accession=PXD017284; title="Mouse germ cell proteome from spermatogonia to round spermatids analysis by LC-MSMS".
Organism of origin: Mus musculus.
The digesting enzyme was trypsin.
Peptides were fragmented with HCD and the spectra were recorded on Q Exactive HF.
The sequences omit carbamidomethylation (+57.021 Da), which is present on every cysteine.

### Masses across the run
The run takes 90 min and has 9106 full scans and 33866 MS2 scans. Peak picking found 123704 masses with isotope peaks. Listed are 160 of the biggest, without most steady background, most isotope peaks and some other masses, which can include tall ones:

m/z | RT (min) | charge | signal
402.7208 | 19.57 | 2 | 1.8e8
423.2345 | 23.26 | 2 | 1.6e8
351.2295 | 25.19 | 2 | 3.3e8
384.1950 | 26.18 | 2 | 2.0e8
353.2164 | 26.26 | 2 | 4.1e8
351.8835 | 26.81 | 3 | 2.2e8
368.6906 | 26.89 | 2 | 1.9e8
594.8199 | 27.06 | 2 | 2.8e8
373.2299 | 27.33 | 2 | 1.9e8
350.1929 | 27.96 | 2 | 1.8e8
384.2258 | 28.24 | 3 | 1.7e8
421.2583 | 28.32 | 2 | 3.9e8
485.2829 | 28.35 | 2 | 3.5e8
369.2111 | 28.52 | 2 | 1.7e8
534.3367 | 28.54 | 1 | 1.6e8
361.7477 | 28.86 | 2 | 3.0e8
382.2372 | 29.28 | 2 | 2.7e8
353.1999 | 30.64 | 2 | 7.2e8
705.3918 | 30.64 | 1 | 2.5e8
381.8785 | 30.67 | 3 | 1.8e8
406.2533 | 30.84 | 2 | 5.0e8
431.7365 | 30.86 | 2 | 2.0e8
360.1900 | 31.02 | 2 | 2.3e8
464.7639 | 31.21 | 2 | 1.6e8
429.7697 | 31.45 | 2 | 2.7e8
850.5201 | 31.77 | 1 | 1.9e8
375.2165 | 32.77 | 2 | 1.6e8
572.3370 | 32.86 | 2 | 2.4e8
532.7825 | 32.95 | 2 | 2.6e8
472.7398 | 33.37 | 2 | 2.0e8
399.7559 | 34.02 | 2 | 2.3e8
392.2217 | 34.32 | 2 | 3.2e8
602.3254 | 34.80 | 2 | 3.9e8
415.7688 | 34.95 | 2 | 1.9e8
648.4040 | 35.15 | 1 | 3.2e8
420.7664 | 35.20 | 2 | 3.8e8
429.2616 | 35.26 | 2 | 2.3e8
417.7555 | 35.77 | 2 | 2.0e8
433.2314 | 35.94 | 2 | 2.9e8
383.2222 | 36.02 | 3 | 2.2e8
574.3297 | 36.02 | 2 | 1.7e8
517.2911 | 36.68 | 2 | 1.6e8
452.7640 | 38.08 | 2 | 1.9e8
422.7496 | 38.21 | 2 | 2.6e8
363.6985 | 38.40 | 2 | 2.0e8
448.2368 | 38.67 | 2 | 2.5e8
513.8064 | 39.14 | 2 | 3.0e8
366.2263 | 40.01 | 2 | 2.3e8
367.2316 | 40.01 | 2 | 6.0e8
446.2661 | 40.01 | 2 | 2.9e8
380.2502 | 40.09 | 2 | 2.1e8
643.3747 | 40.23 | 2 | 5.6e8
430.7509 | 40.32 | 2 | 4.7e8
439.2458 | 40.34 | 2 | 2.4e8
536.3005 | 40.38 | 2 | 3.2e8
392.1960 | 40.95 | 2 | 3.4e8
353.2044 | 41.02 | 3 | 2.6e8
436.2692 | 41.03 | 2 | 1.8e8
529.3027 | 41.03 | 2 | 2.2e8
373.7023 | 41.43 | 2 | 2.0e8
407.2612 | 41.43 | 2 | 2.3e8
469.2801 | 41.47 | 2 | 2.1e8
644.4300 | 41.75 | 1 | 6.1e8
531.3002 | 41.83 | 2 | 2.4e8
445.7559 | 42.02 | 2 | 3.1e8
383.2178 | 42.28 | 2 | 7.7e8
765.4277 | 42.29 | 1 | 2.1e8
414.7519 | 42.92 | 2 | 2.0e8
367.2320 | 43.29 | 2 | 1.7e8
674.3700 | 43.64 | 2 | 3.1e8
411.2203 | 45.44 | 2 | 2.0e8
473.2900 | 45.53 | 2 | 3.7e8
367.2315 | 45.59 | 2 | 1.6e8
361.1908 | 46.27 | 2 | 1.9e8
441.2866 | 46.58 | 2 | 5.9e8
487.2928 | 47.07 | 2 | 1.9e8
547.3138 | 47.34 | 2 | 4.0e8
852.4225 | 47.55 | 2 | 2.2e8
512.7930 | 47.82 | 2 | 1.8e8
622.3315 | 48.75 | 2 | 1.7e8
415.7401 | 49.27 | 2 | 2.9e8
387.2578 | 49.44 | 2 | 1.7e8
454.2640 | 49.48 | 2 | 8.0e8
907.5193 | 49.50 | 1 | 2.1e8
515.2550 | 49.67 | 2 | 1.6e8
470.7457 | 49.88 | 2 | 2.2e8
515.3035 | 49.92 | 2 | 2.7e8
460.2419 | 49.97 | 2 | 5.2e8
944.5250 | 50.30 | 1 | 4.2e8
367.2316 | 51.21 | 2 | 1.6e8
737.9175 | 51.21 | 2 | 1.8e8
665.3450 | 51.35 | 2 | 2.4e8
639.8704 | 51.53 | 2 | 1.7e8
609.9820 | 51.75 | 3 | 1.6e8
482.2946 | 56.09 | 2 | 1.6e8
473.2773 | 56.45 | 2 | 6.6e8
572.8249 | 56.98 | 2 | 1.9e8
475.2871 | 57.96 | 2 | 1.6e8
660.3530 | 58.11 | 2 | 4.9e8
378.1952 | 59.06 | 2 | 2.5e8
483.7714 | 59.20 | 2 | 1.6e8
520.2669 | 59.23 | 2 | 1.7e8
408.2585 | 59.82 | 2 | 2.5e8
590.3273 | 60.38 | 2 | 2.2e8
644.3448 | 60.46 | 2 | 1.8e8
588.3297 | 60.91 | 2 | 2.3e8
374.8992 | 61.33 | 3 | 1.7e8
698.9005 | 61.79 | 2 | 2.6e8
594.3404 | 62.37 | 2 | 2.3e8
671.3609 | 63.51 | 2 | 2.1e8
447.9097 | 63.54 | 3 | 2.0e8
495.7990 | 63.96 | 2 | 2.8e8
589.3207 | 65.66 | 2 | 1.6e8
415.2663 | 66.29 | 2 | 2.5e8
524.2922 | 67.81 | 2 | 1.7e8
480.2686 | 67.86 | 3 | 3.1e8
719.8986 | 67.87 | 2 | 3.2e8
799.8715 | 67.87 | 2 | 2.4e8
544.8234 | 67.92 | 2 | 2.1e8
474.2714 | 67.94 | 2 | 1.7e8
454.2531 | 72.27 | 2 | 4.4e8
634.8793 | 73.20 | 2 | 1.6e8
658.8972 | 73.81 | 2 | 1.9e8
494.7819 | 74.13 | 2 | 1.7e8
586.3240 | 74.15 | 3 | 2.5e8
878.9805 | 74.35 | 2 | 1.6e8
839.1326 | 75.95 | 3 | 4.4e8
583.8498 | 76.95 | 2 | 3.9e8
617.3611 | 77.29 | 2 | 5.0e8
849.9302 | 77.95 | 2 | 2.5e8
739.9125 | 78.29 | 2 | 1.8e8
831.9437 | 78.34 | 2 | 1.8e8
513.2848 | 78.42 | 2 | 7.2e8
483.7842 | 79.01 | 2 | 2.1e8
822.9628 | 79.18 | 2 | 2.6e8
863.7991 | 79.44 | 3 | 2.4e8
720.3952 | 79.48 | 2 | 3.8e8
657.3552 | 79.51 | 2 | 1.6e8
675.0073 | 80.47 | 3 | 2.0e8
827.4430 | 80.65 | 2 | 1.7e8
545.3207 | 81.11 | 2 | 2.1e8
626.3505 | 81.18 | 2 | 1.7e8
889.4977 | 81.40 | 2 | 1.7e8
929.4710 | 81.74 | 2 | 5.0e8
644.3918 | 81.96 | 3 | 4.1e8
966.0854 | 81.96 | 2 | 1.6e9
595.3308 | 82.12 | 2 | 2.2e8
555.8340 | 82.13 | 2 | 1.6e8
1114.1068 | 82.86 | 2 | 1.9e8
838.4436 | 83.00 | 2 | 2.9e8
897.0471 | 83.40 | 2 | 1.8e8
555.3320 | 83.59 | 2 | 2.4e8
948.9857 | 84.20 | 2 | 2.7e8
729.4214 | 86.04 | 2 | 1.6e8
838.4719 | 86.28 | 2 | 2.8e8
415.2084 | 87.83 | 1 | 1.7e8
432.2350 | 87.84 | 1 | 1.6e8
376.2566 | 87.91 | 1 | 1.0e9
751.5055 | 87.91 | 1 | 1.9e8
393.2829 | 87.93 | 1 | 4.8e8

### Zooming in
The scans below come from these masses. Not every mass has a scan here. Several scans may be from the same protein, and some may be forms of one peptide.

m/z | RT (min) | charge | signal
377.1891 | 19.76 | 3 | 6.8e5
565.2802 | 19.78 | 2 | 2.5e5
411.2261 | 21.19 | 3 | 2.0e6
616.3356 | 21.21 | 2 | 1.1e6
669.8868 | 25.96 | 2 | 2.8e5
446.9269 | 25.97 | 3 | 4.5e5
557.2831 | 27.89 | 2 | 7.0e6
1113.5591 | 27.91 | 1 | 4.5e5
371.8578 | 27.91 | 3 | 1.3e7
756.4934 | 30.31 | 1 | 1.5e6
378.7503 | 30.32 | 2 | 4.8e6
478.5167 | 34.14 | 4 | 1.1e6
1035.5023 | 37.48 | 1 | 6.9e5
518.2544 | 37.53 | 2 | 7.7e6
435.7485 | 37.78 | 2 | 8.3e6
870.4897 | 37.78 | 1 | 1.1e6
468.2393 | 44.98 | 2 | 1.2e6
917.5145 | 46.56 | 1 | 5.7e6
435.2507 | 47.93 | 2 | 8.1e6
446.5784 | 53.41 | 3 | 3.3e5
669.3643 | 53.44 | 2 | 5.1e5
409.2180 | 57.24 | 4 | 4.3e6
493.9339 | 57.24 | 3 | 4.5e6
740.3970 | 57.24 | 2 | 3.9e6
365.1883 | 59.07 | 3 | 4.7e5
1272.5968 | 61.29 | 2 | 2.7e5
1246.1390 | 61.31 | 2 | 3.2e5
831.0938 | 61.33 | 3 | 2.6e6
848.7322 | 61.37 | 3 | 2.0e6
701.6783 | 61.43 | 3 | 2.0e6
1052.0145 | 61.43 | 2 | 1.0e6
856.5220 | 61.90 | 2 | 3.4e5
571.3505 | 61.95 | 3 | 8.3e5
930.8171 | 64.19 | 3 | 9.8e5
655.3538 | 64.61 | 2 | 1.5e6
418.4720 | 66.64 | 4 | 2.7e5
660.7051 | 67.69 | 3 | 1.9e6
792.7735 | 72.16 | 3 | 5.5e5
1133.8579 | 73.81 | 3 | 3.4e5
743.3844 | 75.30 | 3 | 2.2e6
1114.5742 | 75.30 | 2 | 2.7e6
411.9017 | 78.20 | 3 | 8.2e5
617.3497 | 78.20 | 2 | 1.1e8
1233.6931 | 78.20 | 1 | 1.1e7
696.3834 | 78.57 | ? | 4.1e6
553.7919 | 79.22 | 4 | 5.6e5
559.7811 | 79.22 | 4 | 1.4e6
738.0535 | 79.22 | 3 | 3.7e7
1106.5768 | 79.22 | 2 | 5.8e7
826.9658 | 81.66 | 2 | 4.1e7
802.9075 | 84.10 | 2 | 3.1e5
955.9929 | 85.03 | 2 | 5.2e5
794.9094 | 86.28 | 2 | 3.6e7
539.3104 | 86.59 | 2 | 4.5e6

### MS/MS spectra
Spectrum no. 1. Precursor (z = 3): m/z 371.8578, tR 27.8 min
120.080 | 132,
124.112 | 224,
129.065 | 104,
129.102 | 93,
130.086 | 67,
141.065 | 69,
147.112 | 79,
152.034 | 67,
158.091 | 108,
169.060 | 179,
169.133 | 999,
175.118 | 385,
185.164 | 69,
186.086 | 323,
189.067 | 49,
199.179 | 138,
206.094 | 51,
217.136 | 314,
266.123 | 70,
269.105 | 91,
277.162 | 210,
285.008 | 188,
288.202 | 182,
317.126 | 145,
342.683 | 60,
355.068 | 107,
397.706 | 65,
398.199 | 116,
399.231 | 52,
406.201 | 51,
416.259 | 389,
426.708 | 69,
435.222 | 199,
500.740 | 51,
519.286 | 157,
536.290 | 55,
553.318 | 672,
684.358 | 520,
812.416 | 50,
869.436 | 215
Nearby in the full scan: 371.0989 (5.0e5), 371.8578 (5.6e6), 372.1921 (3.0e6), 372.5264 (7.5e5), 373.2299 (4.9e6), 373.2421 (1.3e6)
Annotated peaks:
y1-NH3+	158.09
y1+	175.12
int GQ	186.09
int MG	189.07
a2+	217.14
int HQ	266.12
int MH	269.11
y4++	277.16
y2+	288.20
int MGQ	317.13
y5++	342.68
y6-NH3++	398.20
y3-NH3+	399.23
y3+	416.26
y7-NH3++	426.71
y7++	435.22
y8++	500.74
y4-NH3+	536.29
y4+	553.32
y5+	684.36
y6+	812.42
y7+	869.44
Sequence: LMGQMHQLR
Estimated confidence: very strong
Protein: Golgin subfamily A member 5 (Golga5, Q9QYE6)

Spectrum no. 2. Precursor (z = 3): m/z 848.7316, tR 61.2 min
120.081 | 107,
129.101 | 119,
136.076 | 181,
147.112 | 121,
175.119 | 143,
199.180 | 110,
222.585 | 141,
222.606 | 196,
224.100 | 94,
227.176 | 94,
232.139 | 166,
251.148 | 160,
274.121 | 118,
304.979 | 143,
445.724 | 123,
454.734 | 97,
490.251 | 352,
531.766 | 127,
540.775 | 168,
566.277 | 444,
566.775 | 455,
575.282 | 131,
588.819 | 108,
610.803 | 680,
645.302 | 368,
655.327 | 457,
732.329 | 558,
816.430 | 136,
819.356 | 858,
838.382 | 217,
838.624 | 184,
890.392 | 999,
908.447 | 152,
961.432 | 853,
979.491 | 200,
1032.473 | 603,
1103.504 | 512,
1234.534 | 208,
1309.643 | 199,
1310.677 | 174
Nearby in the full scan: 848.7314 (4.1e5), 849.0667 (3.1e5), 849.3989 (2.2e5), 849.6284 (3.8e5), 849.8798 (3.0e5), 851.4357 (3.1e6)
Annotated peaks:
immonium Y	136.08
y1+	175.12
int LL-CO	199.18
int LL	227.18
y2+	232.14
b2+	251.15
int AAM	274.12
b9-H2O++	445.72
b9++	454.73
b10++	490.25
b11-H2O++	531.77
b11++	540.78
b12-H2O++	575.28
b13-H2O++	610.80
y5+	645.30
b14++	655.33
y6+	732.33
y7+	819.36
y8+	890.39
b9+	908.45
y9+	961.43
b10+	979.49
y10+	1032.47
y11+	1103.50
y12+	1234.53
b14+	1309.64
Sequence: HLLQNSGSAATSAAMAAAASSSYYGR selected as M+1
Estimated confidence: very strong
Protein: RNA-binding protein 4B (Rbm4b, Q8VE92)

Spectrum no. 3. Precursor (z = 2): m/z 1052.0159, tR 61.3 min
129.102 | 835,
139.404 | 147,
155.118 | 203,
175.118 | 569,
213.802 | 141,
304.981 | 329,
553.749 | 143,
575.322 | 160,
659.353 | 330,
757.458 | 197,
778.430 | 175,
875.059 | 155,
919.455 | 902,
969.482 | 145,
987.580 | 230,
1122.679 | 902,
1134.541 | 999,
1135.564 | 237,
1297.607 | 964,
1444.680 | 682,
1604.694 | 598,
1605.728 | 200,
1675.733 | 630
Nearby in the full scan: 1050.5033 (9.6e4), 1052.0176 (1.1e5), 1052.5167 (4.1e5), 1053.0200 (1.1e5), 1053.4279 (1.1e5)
Annotated peaks:
y1+	175.12
b6+	659.35
y8+	919.46
b8+	969.48
y11+	1134.54
y12+	1297.61
b13+	1444.68
y14+	1604.69
y15+	1675.73
Sequence: KLSVACFYGGTPYGGQIER
Estimated confidence: strong
Protein: Nucleolar RNA helicase 2 (Ddx21, Q9JIK5)

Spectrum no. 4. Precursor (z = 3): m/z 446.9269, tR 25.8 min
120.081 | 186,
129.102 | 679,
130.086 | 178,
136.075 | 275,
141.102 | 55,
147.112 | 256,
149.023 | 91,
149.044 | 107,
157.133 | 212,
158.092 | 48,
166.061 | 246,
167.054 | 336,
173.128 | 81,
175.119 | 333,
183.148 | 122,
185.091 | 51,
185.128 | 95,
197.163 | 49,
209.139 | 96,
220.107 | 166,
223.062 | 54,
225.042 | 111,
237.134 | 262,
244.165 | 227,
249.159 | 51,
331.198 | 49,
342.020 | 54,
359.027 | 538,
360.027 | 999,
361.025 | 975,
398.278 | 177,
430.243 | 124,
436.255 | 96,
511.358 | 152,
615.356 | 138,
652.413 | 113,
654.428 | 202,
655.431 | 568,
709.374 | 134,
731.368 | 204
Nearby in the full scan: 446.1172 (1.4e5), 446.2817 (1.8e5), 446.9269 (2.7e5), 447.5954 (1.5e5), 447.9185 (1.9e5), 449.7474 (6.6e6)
Annotated peaks:
y1-H2O+	129.10
y1-NH3+	130.09
b3-H2O++	141.10
y1+	147.11
y2+	244.17
y3+	331.20
b4+	398.28
b5+	511.36
y8+	731.37
Sequence: KAVVLPGGNATSPK
Estimated confidence: strong
Protein: Zinc finger protein 687 (Znf687, Q9D2D7)

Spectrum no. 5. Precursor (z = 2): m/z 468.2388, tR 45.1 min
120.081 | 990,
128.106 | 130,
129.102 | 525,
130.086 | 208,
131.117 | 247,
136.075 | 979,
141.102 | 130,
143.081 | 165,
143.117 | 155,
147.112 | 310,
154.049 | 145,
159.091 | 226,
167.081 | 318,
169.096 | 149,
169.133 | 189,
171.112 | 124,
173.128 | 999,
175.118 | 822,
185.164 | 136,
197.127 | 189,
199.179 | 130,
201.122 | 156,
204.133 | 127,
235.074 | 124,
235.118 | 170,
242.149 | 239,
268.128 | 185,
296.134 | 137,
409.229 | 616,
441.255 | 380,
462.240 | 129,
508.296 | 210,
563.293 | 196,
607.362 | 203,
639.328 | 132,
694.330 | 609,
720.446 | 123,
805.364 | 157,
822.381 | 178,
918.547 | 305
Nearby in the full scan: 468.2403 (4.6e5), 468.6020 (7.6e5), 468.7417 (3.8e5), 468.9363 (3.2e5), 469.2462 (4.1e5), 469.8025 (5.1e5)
Annotated peaks:
immonium W	159.09
y1+	175.12
b2+	242.15
y3+	462.24
y4+	563.29
y5+	694.33
y6-NH3+	805.36
y6+	822.38
Sequence: IQMTWTR
Estimated confidence: very strong
Protein: Solute carrier family 12 member 4 (Slc12a4, Q9JIS8)
Likely also present: TVPSTPTLVVPHR, 3+, precursor 468.60. Ions: b2+ 201.12, y3+ 409.23, y4+ 508.30, y5+ 607.36, y6+ 720.45, y8+ 918.55

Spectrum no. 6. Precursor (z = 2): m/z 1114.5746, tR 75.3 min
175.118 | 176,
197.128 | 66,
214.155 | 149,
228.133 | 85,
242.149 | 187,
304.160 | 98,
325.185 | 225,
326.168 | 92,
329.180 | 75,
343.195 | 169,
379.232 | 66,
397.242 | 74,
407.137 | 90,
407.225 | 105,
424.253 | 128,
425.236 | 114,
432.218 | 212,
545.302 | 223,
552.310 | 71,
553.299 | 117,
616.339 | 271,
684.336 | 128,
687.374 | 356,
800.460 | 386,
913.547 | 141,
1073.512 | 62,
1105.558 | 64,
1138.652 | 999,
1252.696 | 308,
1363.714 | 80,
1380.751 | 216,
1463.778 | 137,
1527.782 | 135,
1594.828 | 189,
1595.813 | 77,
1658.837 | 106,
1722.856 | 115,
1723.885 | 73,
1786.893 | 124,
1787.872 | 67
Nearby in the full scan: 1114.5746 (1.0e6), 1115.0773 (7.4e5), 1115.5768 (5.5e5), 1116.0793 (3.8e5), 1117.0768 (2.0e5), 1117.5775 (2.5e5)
Annotated peaks:
y1+	175.12
a2+	214.16
int VQ	228.13
b2+	242.15
y2+	304.16
b3-H2O+	325.19
b3-NH3+	326.17
int TVQ	329.18
b3+	343.20
int QMM[Oxidation]	407.14
b4-H2O+	424.25
b4-NH3+	425.24
y3+	432.22
y4+	545.30
b5-H2O+	552.31
b5-NH3+	553.30
y5+	616.34
b6-NH3+	684.34
y6+	687.37
y7+	800.46
y8+	913.55
y10+	1138.65
y11+	1252.70
y12+	1380.75
y13+	1527.78
y14-CH4SO+	1594.83
y14+	1658.84
y15+	1786.89
Sequence: QLTVQMM[Oxidation]QNPQILAALQER
Estimated confidence: very strong
Protein: Nucleosome assembly protein 1-like 1 (Nap1l1, P28656)

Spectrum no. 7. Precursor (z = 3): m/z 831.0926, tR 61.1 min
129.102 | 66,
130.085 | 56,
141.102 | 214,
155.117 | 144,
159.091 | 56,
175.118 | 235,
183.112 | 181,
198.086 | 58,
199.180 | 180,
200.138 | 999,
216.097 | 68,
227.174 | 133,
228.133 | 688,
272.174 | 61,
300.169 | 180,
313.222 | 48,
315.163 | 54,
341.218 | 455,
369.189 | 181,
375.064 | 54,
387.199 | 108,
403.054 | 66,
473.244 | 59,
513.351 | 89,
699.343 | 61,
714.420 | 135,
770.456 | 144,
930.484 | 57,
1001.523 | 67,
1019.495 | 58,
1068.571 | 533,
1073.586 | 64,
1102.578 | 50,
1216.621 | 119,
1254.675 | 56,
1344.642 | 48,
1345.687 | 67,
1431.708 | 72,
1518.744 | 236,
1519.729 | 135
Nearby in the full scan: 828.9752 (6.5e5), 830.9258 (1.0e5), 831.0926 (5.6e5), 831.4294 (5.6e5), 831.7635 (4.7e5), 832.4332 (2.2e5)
Annotated peaks:
y1+	175.12
int SQ-H2O	198.09
int IL-CO	199.18
a2+	200.14
int SQ	216.10
int IL	227.17
b2+	228.13
a3+	313.22
b3+	341.22
y4+	513.35
y6+	714.42
y8+	930.48
y9+	1001.52
y19++	1019.50
y10+	1102.58
y11+	1216.62
y13+	1431.71
y14+	1518.74
Sequence: NILITTSMVSSQNTATDSNPLKR
Estimated confidence: very strong
Protein: Transcription initiation factor TFIID subunit 9B (Taf9b, Q6NZA9)

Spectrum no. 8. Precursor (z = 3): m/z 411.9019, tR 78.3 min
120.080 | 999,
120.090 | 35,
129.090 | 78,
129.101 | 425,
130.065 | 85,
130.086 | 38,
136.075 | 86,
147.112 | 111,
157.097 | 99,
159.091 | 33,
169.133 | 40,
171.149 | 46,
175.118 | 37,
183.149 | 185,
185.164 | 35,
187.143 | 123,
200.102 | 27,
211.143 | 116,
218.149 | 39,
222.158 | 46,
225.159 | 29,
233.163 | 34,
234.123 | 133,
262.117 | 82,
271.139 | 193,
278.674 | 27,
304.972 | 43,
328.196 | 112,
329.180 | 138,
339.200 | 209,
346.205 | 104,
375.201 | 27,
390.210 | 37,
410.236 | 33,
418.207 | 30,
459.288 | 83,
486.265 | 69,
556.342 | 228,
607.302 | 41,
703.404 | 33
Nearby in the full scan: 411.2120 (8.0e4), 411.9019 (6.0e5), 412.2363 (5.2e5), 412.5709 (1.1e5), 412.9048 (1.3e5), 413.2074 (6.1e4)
Annotated peaks:
immonium F	120.08
a2+	129.10
y1-NH3+	130.09
y1+	147.11
b2+	157.10
int PI-CO	183.15
int QA	200.10
int PI	211.14
y2+	218.15
int NF-CO	234.12
int NF	262.12
b3+	271.14
y5++	278.67
y3-H2O+	328.20
y3-NH3+	329.18
int PIQ	339.20
y3+	346.21
int NFL	375.20
a4+	390.21
int PIQA	410.24
b4+	418.21
y4+	459.29
int FPIQ	486.27
y5+	556.34
y6+	703.40
Sequence: GVNFLFPIQAK
Estimated confidence: very strong
Protein: Nucleolar RNA helicase 2 (Ddx21, Q9JIK5)

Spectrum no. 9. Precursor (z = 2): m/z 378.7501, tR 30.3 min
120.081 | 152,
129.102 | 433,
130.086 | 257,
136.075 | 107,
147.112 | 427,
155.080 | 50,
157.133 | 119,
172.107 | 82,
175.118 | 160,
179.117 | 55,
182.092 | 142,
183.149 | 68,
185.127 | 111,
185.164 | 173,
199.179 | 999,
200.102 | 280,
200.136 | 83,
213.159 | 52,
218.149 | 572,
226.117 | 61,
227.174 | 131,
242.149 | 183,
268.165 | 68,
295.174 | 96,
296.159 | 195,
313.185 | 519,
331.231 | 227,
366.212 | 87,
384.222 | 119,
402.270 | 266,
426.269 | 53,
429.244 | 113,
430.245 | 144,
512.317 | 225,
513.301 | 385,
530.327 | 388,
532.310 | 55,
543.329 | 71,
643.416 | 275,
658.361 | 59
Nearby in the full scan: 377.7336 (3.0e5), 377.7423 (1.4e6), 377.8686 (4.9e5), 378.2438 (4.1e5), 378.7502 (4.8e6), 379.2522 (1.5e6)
Annotated peaks:
y1-H2O+	129.10
y1-NH3+	130.09
y1+	147.11
int AI-CO	157.13
int QA-CO	172.11
int AI	185.13
a2+	199.18
int QA	200.10
y2-H2O+	200.14
y2+	218.15
b2+	227.17
int LQ	242.15
int LQA	313.19
y3+	331.23
int QAIA	384.22
y4+	402.27
b4+	426.27
y5-NH3+	513.30
y5+	530.33
y6+	643.42
Sequence: LLQAIAK
Estimated confidence: strong
Protein: Solute carrier family 12 member 4 (Slc12a4, Q9JIS8) (or a close relative)

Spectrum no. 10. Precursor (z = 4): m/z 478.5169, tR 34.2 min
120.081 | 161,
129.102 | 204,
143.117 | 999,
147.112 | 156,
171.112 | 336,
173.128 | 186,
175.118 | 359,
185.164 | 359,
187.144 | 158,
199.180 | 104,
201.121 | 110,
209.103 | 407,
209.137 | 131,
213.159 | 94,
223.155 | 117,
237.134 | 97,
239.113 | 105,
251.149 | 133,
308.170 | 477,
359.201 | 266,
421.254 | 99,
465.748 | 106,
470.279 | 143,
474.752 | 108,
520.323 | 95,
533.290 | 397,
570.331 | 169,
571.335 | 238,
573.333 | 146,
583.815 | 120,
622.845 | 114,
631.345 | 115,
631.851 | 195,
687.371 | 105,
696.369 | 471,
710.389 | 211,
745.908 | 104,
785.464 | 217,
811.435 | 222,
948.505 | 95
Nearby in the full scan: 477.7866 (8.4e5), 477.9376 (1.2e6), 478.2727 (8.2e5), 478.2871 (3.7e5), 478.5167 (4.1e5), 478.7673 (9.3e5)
Annotated peaks:
y1+	175.12
a2+	185.16
b2+	213.16
int VAH	308.17
b4+	421.25
b5+	520.32
y9++	533.29
y10++	583.82
y12-H2O++	687.37
y12++	696.37
y13++	745.91
Sequence: IVAHVPQTPVRPETPNR
Estimated confidence: strong
Protein: Transcription initiation factor TFIID subunit 3 (Taf3, Q5HZG4)
Likely also present: AVSLLHTHTIPSR, 3+, precursor 477.94. Ions: b2+ 171.11, y3+ 359.20, y5+ 573.33, y6+ 710.39, y7+ 811.44

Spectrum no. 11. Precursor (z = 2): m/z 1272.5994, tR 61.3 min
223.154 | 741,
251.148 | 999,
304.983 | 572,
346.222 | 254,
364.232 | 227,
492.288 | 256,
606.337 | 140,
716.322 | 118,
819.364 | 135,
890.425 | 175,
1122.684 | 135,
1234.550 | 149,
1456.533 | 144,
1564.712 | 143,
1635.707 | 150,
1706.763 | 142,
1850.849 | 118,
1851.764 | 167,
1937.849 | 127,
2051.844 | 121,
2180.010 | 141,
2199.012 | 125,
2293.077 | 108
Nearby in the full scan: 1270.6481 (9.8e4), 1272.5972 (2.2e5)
Annotated peaks:
a2+	223.15
b2+	251.15
b3-H2O+	346.22
b3+	364.23
b4+	492.29
b5+	606.34
y7+	819.36
y12+	1234.55
y16+	1564.71
y18+	1706.76
y20+	1850.85
y21+	1937.85
y23+	2180.01
y24+	2293.08
Sequence: HLLQNSGSAATSAAMAAAASSSYYGR selected as M+1
Estimated confidence: strong
Protein: RNA-binding protein 4B (Rbm4b, Q8VE92)

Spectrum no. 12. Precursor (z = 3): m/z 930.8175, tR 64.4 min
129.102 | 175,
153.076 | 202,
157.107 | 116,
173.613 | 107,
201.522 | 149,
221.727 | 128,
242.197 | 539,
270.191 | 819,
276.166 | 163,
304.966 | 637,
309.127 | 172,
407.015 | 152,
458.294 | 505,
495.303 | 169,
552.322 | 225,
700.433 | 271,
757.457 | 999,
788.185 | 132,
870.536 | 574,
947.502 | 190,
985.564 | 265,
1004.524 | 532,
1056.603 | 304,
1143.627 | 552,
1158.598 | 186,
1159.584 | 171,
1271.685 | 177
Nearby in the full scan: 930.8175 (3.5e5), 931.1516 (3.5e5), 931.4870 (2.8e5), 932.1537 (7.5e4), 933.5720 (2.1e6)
Annotated peaks:
y1-H2O+	157.11
a2+	242.20
b2+	270.19
y2+	276.17
b5+	495.30
b6+	552.32
y6+	700.43
y7+	757.46
y8+	870.54
b11+	947.50
y9+	985.56
b12+	1004.52
y10+	1056.60
y11+	1143.63
b14+	1158.60
y12+	1271.69
Sequence: RIPGAGPGPGSGPGPTYQSADLGPTLLTR
Estimated confidence: very strong
Protein: Peroxisomal membrane protein PEX13 (Pex13, Q9D0K1)

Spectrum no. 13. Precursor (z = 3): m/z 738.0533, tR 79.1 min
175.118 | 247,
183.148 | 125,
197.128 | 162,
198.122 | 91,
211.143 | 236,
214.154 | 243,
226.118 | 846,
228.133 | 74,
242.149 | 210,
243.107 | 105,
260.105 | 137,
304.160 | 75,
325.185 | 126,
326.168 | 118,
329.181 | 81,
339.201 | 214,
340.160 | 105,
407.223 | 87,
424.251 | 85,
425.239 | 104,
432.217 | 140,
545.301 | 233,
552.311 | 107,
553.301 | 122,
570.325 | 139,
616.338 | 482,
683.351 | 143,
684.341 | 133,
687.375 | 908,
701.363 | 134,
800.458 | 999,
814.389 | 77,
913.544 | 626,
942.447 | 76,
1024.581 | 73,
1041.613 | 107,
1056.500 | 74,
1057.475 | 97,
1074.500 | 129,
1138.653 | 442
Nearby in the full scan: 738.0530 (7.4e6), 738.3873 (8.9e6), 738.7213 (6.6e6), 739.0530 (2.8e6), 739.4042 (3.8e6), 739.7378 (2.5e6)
Compared with scan 6, the neutral mass is about 16.00 Da lighter. Recurring here: scan 6's y2+, y3+, y4+, y5+, y6+, y7+, y8+ and y10+.
Annotated peaks:
y1+	175.12
int PQ-CO	198.12
a2+	214.15
int PQ	226.12
int VQ	228.13
b2+	242.15
int QN	243.11
int QM	260.11
y2+	304.16
b3-H2O+	325.19
b3-NH3+	326.17
int TVQ	329.18
int PQI	339.20
int QNP	340.16
b4-H2O+	424.25
b4-NH3+	425.24
y3+	432.22
y4+	545.30
b5-H2O+	552.31
b5-NH3+	553.30
b5+	570.33
y5+	616.34
b6-H2O+	683.35
b6-NH3+	684.34
y6+	687.38
b6+	701.36
y7+	800.46
b7-H2O+	814.39
y8+	913.54
b8-H2O+	942.45
y9-NH3+	1024.58
b9-H2O+	1056.50
b9-NH3+	1057.48
b9+	1074.50
y10+	1138.65
Sequence: QLTVQMMQNPQILAALQER
Estimated confidence: very strong
Protein: Nucleosome assembly protein 1-like 1 (Nap1l1, P28656)

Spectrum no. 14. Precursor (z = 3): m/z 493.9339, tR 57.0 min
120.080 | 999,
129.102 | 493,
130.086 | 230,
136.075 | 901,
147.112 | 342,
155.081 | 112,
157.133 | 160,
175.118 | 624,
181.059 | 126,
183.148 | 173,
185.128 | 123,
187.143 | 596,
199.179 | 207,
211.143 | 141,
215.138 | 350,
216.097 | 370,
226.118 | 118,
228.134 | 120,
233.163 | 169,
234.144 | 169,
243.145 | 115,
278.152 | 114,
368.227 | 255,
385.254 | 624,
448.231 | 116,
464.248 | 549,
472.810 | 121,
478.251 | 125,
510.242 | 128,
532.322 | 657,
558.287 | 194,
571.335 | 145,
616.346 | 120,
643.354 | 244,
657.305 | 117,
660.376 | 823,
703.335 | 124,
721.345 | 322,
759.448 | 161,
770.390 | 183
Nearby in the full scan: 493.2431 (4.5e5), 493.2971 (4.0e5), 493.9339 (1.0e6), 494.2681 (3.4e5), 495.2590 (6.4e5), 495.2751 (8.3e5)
Annotated peaks:
immonium F	120.08
immonium Y	136.08
y1+	175.12
int PL-CO	183.15
int PL	211.14
b2-NH3+	226.12
int VQ	228.13
b2+	243.15
y3-NH3+	368.23
y3+	385.25
y4+	532.32
b5+	558.29
y5-NH3+	643.35
y5+	660.38
b6-H2O+	703.34
b6+	721.35
y6+	759.45
Sequence: NKVDTYVQFPLR
Estimated confidence: very strong
Protein: Ubiquitin carboxyl-terminal hydrolase 3 (Usp3, Q91W36)

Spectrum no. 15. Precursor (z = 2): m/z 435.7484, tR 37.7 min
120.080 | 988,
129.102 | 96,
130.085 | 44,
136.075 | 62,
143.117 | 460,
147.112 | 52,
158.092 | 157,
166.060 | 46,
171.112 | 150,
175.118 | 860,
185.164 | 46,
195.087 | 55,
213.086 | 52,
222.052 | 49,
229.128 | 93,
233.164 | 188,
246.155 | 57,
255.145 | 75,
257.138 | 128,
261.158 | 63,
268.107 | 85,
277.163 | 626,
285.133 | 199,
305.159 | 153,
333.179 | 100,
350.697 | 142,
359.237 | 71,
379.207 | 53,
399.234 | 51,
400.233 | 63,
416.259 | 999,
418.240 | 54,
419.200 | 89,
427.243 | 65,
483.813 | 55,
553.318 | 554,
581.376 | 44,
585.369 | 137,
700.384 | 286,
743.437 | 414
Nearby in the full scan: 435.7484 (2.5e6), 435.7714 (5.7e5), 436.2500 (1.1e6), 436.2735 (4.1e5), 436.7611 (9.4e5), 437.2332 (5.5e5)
Annotated peaks:
immonium F	120.08
a2+	143.12
y1-NH3+	158.09
b2+	171.11
y1+	175.12
int HG	195.09
y2-NH3+	229.13
int LF-CO	233.16
y2+	246.16
int FH-CO	257.14
int LF	261.16
y5++	277.16
int FH	285.13
y6++	350.70
y3+	359.24
int HGLA	379.21
y4-NH3+	399.23
y4+	416.26
y5+	553.32
y6+	700.38
Sequence: GLFHGLAR
Estimated confidence: very strong
Protein: Small ribosomal subunit protein uS5m (Mrps5, Q99N87)

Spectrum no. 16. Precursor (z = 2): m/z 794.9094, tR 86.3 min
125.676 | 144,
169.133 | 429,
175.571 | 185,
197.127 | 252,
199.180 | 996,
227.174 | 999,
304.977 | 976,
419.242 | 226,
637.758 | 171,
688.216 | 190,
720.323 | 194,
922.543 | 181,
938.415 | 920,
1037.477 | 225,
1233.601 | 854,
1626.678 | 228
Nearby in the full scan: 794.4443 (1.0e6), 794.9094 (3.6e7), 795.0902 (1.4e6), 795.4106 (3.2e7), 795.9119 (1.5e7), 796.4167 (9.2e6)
Annotated peaks:
int PV-CO	169.13
int PV	197.13
a2+	199.18
b2+	227.17
y3+	419.24
y7+	938.42
y8+	1037.48
y10+	1233.60
Sequence: LLEPVVSMWDMLR
Estimated confidence: strong
Protein: Vacuolar protein sorting-associated protein 4B (Vps4b, P46467)

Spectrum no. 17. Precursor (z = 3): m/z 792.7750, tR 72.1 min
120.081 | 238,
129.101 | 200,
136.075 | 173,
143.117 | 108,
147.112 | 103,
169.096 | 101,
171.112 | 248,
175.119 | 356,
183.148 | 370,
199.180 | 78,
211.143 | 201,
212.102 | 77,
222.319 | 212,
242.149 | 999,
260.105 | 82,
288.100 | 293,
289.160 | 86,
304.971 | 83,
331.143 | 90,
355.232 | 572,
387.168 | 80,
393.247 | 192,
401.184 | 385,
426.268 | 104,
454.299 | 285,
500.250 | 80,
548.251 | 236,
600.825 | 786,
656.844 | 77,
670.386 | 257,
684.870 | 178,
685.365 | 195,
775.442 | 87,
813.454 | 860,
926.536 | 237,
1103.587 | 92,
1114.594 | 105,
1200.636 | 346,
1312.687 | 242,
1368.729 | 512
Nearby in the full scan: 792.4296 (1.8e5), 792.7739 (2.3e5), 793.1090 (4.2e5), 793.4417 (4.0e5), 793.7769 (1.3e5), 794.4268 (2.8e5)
Annotated peaks:
int PA	169.10
y1+	175.12
int PI-CO	183.15
int PI	211.14
b2+	242.15
int MQ	260.11
int AMQ	331.14
b3+	355.23
int QLIA	426.27
y11++	600.83
b6+	670.39
y13++	684.87
y10+	1103.59
y11+	1200.64
y13+	1368.73
Sequence: IQLIAMQPIPAPPAQHPVLADR
Estimated confidence: strong
Protein: UPF0606 protein KIAA1549 (Kiaa1549, Q68FD9)

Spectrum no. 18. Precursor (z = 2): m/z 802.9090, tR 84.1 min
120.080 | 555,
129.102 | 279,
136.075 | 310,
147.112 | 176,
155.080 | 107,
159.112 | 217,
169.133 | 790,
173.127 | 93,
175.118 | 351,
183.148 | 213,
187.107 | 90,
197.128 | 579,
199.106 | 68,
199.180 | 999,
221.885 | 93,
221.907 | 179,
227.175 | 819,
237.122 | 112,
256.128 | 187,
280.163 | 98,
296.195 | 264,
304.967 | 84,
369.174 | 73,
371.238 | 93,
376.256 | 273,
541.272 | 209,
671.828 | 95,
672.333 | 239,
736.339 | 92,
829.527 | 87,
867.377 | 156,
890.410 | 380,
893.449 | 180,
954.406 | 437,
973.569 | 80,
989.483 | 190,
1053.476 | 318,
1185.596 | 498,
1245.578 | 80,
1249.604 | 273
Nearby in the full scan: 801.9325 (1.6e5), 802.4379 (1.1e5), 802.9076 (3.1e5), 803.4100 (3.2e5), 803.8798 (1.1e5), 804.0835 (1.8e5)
Relative to scan 16, the neutral mass is about 16.00 Da heavier. The peaks in common include scan 16's b2+. Moved by the same mass: that scan's y7+ to 954.41, y8+ to 1053.48, y10+ to 1249.60.
Annotated peaks:
y1+	175.12
a2+	199.18
b2+	227.18
int PVV	296.20
y3-CH4SO+	371.24
y5+	736.34
y6+	867.38
y7-CH4SO+	890.41
y7+	954.41
y8-CH4SO+	989.48
y8+	1053.48
y10-CH4SO+	1185.60
y10+	1249.60
Sequence: LLEPVVSMWDM[Oxidation]LR
Estimated confidence: strong
Protein: Vacuolar protein sorting-associated protein 4B (Vps4b, P46467)

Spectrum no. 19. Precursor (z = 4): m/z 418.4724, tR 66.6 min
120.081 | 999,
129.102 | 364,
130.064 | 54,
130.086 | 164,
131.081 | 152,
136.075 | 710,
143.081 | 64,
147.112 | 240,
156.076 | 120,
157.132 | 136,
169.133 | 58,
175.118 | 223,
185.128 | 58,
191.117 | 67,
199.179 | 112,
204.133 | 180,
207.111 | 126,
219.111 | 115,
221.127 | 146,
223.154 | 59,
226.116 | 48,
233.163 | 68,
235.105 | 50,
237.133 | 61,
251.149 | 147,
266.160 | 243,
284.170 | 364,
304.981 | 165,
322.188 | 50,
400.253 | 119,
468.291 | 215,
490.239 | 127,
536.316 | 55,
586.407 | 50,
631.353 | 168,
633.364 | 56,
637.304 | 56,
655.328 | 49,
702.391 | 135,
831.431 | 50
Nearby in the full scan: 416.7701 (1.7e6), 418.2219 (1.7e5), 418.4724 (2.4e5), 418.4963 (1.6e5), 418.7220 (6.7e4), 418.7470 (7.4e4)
Annotated peaks:
y1-H2O+	129.10
y1-NH3+	130.09
a2+	131.08
immonium Y	136.08
y1+	147.11
y2-H2O+	266.16
y2+	284.17
int ALH	322.19
y4+	468.29
y5+	631.35
y6+	702.39
y7+	831.43
Sequence: ASMVHSLIEAYALHK selected as M+1
Estimated confidence: very strong
Protein: Histone deacetylase 8 (Hdac8, Q8VH37)

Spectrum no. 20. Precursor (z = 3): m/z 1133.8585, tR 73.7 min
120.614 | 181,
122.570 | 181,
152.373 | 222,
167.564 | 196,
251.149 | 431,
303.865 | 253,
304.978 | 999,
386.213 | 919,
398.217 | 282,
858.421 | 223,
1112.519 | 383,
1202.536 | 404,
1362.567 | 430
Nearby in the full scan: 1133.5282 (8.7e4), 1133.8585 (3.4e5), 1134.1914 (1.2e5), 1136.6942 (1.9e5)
Annotated peaks:
y3+	386.21
y7+	858.42
b11+	1112.52
y10+	1202.54
y11+	1362.57
Sequence: AGMAAHFQQLGPPALGSTSNVCPSCPMMLPNR selected as M+2
Estimated confidence: weak
Protein: Zinc finger protein 687 (Znf687, Q9D2D7), if the peptide is right

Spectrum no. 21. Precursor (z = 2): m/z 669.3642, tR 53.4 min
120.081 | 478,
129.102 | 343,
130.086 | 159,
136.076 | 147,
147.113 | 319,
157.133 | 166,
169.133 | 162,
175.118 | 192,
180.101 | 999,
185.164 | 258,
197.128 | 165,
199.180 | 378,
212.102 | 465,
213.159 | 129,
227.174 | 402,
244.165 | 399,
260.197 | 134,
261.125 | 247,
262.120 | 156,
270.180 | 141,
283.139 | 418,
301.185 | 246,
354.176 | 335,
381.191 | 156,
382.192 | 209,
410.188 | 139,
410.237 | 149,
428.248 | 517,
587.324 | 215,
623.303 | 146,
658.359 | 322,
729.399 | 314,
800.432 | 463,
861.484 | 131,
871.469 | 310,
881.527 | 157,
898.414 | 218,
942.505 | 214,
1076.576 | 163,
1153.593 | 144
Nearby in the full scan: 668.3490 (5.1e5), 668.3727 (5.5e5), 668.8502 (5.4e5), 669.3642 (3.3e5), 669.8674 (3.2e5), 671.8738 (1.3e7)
Annotated peaks:
a2+	157.13
y1+	175.12
int PNA	283.14
int PNAA	354.18
y7+	587.32
y8+	658.36
y9+	729.40
y10+	800.43
y11+	871.47
y12+	942.51
y14+	1153.59
Sequence: AIPNAAAAAAAAAAGR
Estimated confidence: very strong
Protein: Polypyrimidine tract-binding protein 2 (Ptbp2, Q91Z31)

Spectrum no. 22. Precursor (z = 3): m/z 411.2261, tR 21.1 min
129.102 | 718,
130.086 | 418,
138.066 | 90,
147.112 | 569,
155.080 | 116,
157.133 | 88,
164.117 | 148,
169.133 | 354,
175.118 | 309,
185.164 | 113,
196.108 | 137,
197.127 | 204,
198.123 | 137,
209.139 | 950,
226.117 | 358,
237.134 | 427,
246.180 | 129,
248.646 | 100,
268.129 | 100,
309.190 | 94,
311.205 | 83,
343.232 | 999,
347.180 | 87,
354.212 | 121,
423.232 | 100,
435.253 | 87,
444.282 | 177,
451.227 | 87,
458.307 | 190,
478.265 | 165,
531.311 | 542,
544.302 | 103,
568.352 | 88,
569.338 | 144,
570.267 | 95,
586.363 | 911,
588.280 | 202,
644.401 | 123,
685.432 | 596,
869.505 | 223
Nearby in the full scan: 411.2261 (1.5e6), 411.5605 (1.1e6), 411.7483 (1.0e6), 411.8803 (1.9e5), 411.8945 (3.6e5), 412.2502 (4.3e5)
Annotated peaks:
y1-H2O+	129.10
y1-NH3+	130.09
y1+	147.11
int PGA	226.12
y2+	246.18
y3+	343.23
int KPGA	354.21
y9++	435.25
y4+	444.28
y5+	531.31
b6-H2O+	570.27
b6+	588.28
y6+	644.40
y9+	869.51
Sequence: M[Oxidation]SKPGAISTPVK
Estimated confidence: very strong
Protein: Tight junction protein 1 (Tjp1, P39447)

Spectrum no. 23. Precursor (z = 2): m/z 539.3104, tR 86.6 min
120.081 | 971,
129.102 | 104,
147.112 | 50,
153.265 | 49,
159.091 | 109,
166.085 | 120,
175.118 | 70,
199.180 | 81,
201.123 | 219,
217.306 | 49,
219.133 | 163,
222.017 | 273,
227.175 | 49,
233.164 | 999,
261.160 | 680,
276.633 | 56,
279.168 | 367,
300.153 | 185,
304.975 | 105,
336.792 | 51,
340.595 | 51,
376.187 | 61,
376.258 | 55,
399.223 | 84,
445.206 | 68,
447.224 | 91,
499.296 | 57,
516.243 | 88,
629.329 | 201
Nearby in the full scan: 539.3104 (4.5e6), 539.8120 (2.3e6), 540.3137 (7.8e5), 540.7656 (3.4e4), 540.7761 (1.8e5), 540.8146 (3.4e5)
Annotated peaks:
immonium F	120.08
int LL-CO	199.18
y2-H2O+	201.12
y2+	219.13
int LL	227.18
a2+	233.16
b2+	261.16
int LDA	300.15
b3+	376.19
int DALV	399.22
b4+	447.22
Sequence: FLDALVSLLS
Estimated confidence: moderate
Protein: Cell division control protein 45 homolog (Cdc45, Q9Z1X9), if the peptide is right

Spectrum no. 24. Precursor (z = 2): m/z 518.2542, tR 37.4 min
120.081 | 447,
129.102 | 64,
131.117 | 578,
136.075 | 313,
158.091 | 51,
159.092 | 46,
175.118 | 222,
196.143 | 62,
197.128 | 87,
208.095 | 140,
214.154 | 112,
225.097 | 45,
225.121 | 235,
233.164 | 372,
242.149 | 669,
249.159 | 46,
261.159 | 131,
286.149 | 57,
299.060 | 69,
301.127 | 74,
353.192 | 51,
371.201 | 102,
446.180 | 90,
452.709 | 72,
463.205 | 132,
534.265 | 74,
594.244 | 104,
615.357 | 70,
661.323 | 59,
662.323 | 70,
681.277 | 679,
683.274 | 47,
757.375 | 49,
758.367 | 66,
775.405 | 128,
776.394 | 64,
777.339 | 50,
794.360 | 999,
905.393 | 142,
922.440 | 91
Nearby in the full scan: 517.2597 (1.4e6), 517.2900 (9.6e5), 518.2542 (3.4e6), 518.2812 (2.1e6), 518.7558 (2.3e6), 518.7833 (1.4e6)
Annotated peaks:
y1-NH3+	158.09
y1+	175.12
a2+	214.15
b2-NH3+	225.12
b2+	242.15
y2-NH3+	286.15
y3-NH3+	446.18
y7-H2O++	452.71
y3+	463.21
y4+	594.24
y5+	681.28
y6-NH3+	777.34
y6+	794.36
y7-NH3+	905.39
Sequence: LQISMCQR
Estimated confidence: very strong
Protein: Peptidyl-prolyl cis-trans isomerase FKBP5 (Fkbp5, Q64378)

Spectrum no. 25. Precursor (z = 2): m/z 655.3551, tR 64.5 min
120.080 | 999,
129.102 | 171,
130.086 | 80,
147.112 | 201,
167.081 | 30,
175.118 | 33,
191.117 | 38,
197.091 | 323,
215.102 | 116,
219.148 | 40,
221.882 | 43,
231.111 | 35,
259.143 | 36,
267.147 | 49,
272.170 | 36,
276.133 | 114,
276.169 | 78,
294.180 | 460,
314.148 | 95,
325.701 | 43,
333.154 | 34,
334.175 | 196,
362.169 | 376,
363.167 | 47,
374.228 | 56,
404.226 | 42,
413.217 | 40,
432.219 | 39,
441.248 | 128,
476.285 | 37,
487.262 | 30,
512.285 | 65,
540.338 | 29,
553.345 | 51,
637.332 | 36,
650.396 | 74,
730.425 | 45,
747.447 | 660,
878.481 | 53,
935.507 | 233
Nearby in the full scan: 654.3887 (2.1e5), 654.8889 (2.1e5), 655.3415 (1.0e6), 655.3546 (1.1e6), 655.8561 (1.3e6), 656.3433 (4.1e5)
Annotated peaks:
immonium F	120.08
y1+	175.12
y2+	272.17
b3+	276.13
y6++	325.70
y7++	374.23
a5+	404.23
b5+	432.22
int PPPAL	476.29
y5+	553.35
y6+	650.40
y7-NH3+	730.43
y7+	747.45
y8+	878.48
y9+	935.51
Sequence: AGFVGMPPPALPR
Estimated confidence: very strong
Protein: Rho guanine nucleotide exchange factor 2 (Arhgef2, Q60875)

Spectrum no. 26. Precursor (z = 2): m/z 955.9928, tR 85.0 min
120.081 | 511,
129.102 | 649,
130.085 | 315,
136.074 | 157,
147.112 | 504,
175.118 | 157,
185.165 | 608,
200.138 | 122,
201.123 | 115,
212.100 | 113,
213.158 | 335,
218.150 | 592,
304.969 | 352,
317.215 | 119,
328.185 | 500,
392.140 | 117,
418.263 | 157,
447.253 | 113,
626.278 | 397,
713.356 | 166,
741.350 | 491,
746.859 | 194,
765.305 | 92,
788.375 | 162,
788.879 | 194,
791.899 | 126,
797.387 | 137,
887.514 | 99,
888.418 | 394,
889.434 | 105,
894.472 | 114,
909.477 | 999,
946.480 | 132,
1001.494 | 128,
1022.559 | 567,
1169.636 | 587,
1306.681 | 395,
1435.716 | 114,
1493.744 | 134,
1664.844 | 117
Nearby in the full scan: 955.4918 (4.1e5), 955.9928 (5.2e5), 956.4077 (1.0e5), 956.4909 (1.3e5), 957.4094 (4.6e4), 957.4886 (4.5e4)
Annotated peaks: none made
Sequence: no peptide assigned

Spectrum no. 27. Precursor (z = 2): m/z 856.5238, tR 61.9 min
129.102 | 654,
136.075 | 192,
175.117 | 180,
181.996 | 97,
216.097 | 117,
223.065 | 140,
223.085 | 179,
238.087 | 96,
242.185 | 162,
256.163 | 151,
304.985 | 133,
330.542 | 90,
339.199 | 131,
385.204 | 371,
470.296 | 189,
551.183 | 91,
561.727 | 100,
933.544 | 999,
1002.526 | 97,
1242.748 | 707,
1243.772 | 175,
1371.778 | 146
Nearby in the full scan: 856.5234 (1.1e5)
Annotated peaks:
y1+	175.12
b2+	242.19
b4+	470.30
y9+	933.54
y12+	1242.75
y13+	1371.78
Sequence: IKVEPVIPAPSPVIPR
Estimated confidence: strong
Protein: Transcription initiation factor TFIID subunit 3 (Taf3, Q5HZG4)

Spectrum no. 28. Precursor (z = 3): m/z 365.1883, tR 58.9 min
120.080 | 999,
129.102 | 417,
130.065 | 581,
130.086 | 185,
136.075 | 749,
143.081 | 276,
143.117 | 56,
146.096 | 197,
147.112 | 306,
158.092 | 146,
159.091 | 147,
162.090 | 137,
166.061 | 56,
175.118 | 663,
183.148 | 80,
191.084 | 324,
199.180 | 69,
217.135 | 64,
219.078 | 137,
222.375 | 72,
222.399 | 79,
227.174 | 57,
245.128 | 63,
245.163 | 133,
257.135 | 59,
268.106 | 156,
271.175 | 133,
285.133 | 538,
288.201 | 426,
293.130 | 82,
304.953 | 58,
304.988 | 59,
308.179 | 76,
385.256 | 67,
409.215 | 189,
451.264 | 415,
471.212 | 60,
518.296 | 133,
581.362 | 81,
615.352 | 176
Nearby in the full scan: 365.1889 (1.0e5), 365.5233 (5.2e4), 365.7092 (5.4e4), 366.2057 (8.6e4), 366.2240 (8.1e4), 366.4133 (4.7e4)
Annotated peaks:
immonium F	120.08
immonium Y	136.08
y1-NH3+	158.09
immonium W	159.09
y1+	175.12
a2+	257.14
y2-NH3+	271.18
b2+	285.13
y2+	288.20
y3+	451.26
b3+	471.21
Sequence: FHWTAYLR
Estimated confidence: very strong
Protein: Ubiquitin carboxyl-terminal hydrolase 3 (Usp3, Q91W36)

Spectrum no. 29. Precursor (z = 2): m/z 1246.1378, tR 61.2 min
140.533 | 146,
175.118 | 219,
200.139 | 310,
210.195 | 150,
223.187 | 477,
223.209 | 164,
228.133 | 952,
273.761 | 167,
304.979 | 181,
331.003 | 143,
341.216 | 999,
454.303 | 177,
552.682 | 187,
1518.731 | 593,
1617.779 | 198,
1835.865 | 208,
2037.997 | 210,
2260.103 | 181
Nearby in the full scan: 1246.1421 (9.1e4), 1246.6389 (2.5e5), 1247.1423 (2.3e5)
The same neutral mass as scan 7, in a different charge state and at about the same time. Shared peaks include that scan's b2+, b3+, y1+ and y14+.
Annotated peaks:
y1+	175.12
a2+	200.14
b2+	228.13
b3+	341.22
b4+	454.30
y14+	1518.73
y15+	1617.78
y17+	1835.87
y19+	2038.00
Sequence: NILITTSMVSSQNTATDSNPLKR
Estimated confidence: strong
Protein: Transcription initiation factor TFIID subunit 9B (Taf9b, Q6NZA9)

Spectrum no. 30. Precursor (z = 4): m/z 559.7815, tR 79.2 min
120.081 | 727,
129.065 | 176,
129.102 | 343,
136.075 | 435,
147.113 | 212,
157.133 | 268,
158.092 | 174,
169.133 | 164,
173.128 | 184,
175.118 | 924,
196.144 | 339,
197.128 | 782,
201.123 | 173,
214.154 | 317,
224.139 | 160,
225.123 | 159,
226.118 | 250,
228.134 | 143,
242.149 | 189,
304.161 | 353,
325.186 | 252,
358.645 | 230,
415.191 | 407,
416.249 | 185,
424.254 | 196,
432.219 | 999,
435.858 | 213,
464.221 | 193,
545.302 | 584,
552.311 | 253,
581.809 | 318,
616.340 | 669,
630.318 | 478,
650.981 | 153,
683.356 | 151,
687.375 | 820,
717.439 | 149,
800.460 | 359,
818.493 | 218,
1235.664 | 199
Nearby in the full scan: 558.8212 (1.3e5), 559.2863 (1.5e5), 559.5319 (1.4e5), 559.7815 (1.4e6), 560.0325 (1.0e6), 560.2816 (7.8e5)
Annotated peaks: none made
Sequence: unidentified

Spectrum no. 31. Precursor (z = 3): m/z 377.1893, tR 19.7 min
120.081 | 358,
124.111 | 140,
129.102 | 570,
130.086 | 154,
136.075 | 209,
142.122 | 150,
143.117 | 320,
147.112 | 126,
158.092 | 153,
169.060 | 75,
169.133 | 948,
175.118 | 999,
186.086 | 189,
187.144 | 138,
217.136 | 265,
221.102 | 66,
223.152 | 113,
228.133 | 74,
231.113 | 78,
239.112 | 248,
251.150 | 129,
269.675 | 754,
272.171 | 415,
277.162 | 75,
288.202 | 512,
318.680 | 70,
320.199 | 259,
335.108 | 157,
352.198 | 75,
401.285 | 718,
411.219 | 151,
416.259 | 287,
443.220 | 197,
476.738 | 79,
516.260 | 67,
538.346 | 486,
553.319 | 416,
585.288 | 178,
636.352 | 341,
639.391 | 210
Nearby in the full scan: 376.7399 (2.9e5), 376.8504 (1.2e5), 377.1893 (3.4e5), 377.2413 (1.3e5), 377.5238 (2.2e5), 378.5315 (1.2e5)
Against scan 1, this peptide measures about 15.99 Da heavier. Shared peaks include that scan's y1+, y2+, y3+, y4+ and y4++. Shifted by that mass, divided by the ion's charge: scan 1's y7++ to 443.22.
Annotated peaks:
y1-NH3+	158.09
y1+	175.12
a2+	217.14
y4++	277.16
y2+	288.20
y7-CH4SO++	411.22
y3+	416.26
y7++	443.22
y4+	553.32
y5-CH4SO+	636.35
Sequence: LMGQM[Oxidation]HQLR
Estimated confidence: very strong
Protein: Golgin subfamily A member 5 (Golga5, Q9QYE6)

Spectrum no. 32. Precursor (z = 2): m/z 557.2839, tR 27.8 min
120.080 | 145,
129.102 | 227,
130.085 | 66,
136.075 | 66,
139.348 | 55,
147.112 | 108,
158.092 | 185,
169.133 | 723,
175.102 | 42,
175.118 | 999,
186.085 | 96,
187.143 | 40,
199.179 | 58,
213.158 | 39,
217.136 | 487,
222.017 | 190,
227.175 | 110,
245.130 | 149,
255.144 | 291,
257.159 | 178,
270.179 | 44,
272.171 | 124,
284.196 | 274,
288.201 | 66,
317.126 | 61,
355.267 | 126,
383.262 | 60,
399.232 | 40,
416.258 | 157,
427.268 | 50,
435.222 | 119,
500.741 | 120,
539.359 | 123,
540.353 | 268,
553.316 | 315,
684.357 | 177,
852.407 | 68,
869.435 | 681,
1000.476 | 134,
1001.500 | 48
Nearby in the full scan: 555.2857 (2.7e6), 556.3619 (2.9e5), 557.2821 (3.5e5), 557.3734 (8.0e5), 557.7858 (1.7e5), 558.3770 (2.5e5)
Same neutral mass as scan 1, at another charge and at about the same time. Shared peaks include that scan's y1+, y2+, y3+, y4+, y5+, y7+, y7++ and y8++.
Annotated peaks:
y1-NH3+	158.09
y1+	175.12
int GQ	186.09
a2+	217.14
b2+	245.13
y2+	288.20
int MGQ	317.13
y3-NH3+	399.23
y3+	416.26
y7++	435.22
y8++	500.74
y4+	553.32
y5+	684.36
y7-NH3+	852.41
y7+	869.44
y8+	1000.48
Sequence: LMGQMHQLR
Estimated confidence: very strong
Protein: Golgin subfamily A member 5 (Golga5, Q9QYE6)

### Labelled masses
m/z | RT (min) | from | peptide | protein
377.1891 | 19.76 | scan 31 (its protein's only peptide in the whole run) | LMGQM[Oxidation]HQLR | Golga5 (rests on one peptide)
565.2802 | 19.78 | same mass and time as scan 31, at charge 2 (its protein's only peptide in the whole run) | LMGQM[Oxidation]HQLR | Golga5 (rests on one peptide)
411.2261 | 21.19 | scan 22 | M[Oxidation]SKPGAISTPVK | Tjp1
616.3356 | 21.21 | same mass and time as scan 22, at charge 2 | M[Oxidation]SKPGAISTPVK | Tjp1
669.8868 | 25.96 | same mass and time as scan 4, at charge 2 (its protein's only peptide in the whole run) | KAVVLPGGNATSPK | Znf687 (rests on one peptide)
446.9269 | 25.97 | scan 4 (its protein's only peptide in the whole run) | KAVVLPGGNATSPK | Znf687 (rests on one peptide)
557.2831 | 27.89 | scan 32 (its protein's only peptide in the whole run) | LMGQMHQLR | Golga5 (rests on one peptide)
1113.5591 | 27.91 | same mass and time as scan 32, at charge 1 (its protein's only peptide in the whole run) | LMGQMHQLR | Golga5 (rests on one peptide)
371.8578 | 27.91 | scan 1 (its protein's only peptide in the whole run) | LMGQMHQLR | Golga5 (rests on one peptide)
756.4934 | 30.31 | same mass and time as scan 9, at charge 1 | LLQAIAK | Slc12a4 (or a close relative)
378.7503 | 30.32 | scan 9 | LLQAIAK | Slc12a4 (or a close relative)
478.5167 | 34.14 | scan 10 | IVAHVPQTPVRPETPNR | Taf3
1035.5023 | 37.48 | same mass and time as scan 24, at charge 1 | LQISMCQR | Fkbp5
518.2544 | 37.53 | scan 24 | LQISMCQR | Fkbp5
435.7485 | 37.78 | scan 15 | GLFHGLAR | Mrps5
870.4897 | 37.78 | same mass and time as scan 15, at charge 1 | GLFHGLAR | Mrps5
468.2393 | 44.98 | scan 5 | IQMTWTR | Slc12a4
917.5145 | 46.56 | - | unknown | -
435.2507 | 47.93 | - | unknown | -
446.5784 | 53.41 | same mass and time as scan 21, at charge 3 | AIPNAAAAAAAAAAGR | Ptbp2
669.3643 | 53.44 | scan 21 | AIPNAAAAAAAAAAGR | Ptbp2
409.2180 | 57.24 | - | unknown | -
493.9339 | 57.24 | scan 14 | NKVDTYVQFPLR | Usp3
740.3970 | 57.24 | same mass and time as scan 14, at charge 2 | NKVDTYVQFPLR | Usp3
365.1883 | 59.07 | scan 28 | FHWTAYLR | Usp3
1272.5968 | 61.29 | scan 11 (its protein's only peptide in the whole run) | HLLQNSGSAATSAAMAAAASSSYYGR selected as M+1 | Rbm4b (rests on one peptide)
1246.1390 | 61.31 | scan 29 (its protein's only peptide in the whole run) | NILITTSMVSSQNTATDSNPLKR | Taf9b (rests on one peptide)
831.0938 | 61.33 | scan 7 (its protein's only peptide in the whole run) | NILITTSMVSSQNTATDSNPLKR | Taf9b (rests on one peptide)
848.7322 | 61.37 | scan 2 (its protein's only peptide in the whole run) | HLLQNSGSAATSAAMAAAASSSYYGR selected as M+1 | Rbm4b (rests on one peptide)
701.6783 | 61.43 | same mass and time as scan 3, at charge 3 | KLSVACFYGGTPYGGQIER | Ddx21
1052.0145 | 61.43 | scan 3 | KLSVACFYGGTPYGGQIER | Ddx21
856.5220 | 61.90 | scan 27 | IKVEPVIPAPSPVIPR | Taf3
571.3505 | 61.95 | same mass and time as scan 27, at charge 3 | IKVEPVIPAPSPVIPR | Taf3
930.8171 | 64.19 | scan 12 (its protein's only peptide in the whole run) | RIPGAGPGPGSGPGPTYQSADLGPTLLTR | Pex13 (rests on one peptide)
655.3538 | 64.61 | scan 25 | AGFVGMPPPALPR | Arhgef2
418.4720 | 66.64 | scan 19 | ASMVHSLIEAYALHK selected as M+1 | Hdac8
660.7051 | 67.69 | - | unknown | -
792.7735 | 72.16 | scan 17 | IQLIAMQPIPAPPAQHPVLADR | Kiaa1549
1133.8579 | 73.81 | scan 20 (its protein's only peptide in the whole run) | AGMAAHFQQLGPPALGSTSNVCPSCPMMLPNR selected as M+2 (uncertain) | Znf687, if the peptide is right (rests on one peptide)
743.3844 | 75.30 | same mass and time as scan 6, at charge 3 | QLTVQMM[Oxidation]QNPQILAALQER | Nap1l1
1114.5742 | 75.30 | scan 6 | QLTVQMM[Oxidation]QNPQILAALQER | Nap1l1
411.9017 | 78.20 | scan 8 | GVNFLFPIQAK | Ddx21
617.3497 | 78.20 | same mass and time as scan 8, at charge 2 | GVNFLFPIQAK | Ddx21
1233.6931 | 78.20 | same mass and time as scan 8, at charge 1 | GVNFLFPIQAK | Ddx21
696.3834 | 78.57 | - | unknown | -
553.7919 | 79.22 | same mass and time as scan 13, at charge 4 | QLTVQMMQNPQILAALQER | Nap1l1
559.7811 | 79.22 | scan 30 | unknown | -
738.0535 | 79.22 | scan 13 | QLTVQMMQNPQILAALQER | Nap1l1
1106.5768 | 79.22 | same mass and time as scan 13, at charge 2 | QLTVQMMQNPQILAALQER | Nap1l1
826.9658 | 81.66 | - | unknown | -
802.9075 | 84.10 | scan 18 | LLEPVVSMWDM[Oxidation]LR | Vps4b
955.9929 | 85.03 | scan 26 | unknown | -
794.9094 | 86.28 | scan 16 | LLEPVVSMWDMLR | Vps4b
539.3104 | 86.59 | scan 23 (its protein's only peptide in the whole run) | FLDALVSLLS (uncertain) | Cdc45, if the peptide is right (rests on one peptide)

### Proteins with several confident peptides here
- Scans 3 and 8: 2 peptides of Nucleolar RNA helicase 2 (Ddx21, Q9JIK5). These scans cover residues 277-287 and 358-376 of its 851 residues.
- Scans 5 and 9: 2 peptides of Solute carrier family 12 member 4 (Slc12a4, Q9JIS8). These scans cover residues 529-535 and 980-986 of its 1085 residues. 1 of the peptides could also come from a close relative.
- Scans 10 and 27: 2 peptides of Transcription initiation factor TFIID subunit 3 (Taf3, Q5HZG4). These scans cover residues 326-342 and 748-763 of its 932 residues.
- Scans 14 and 28: 2 peptides of Ubiquitin carboxyl-terminal hydrolase 3 (Usp3, Q91W36). These scans cover residues 414-433 of its 520 residues.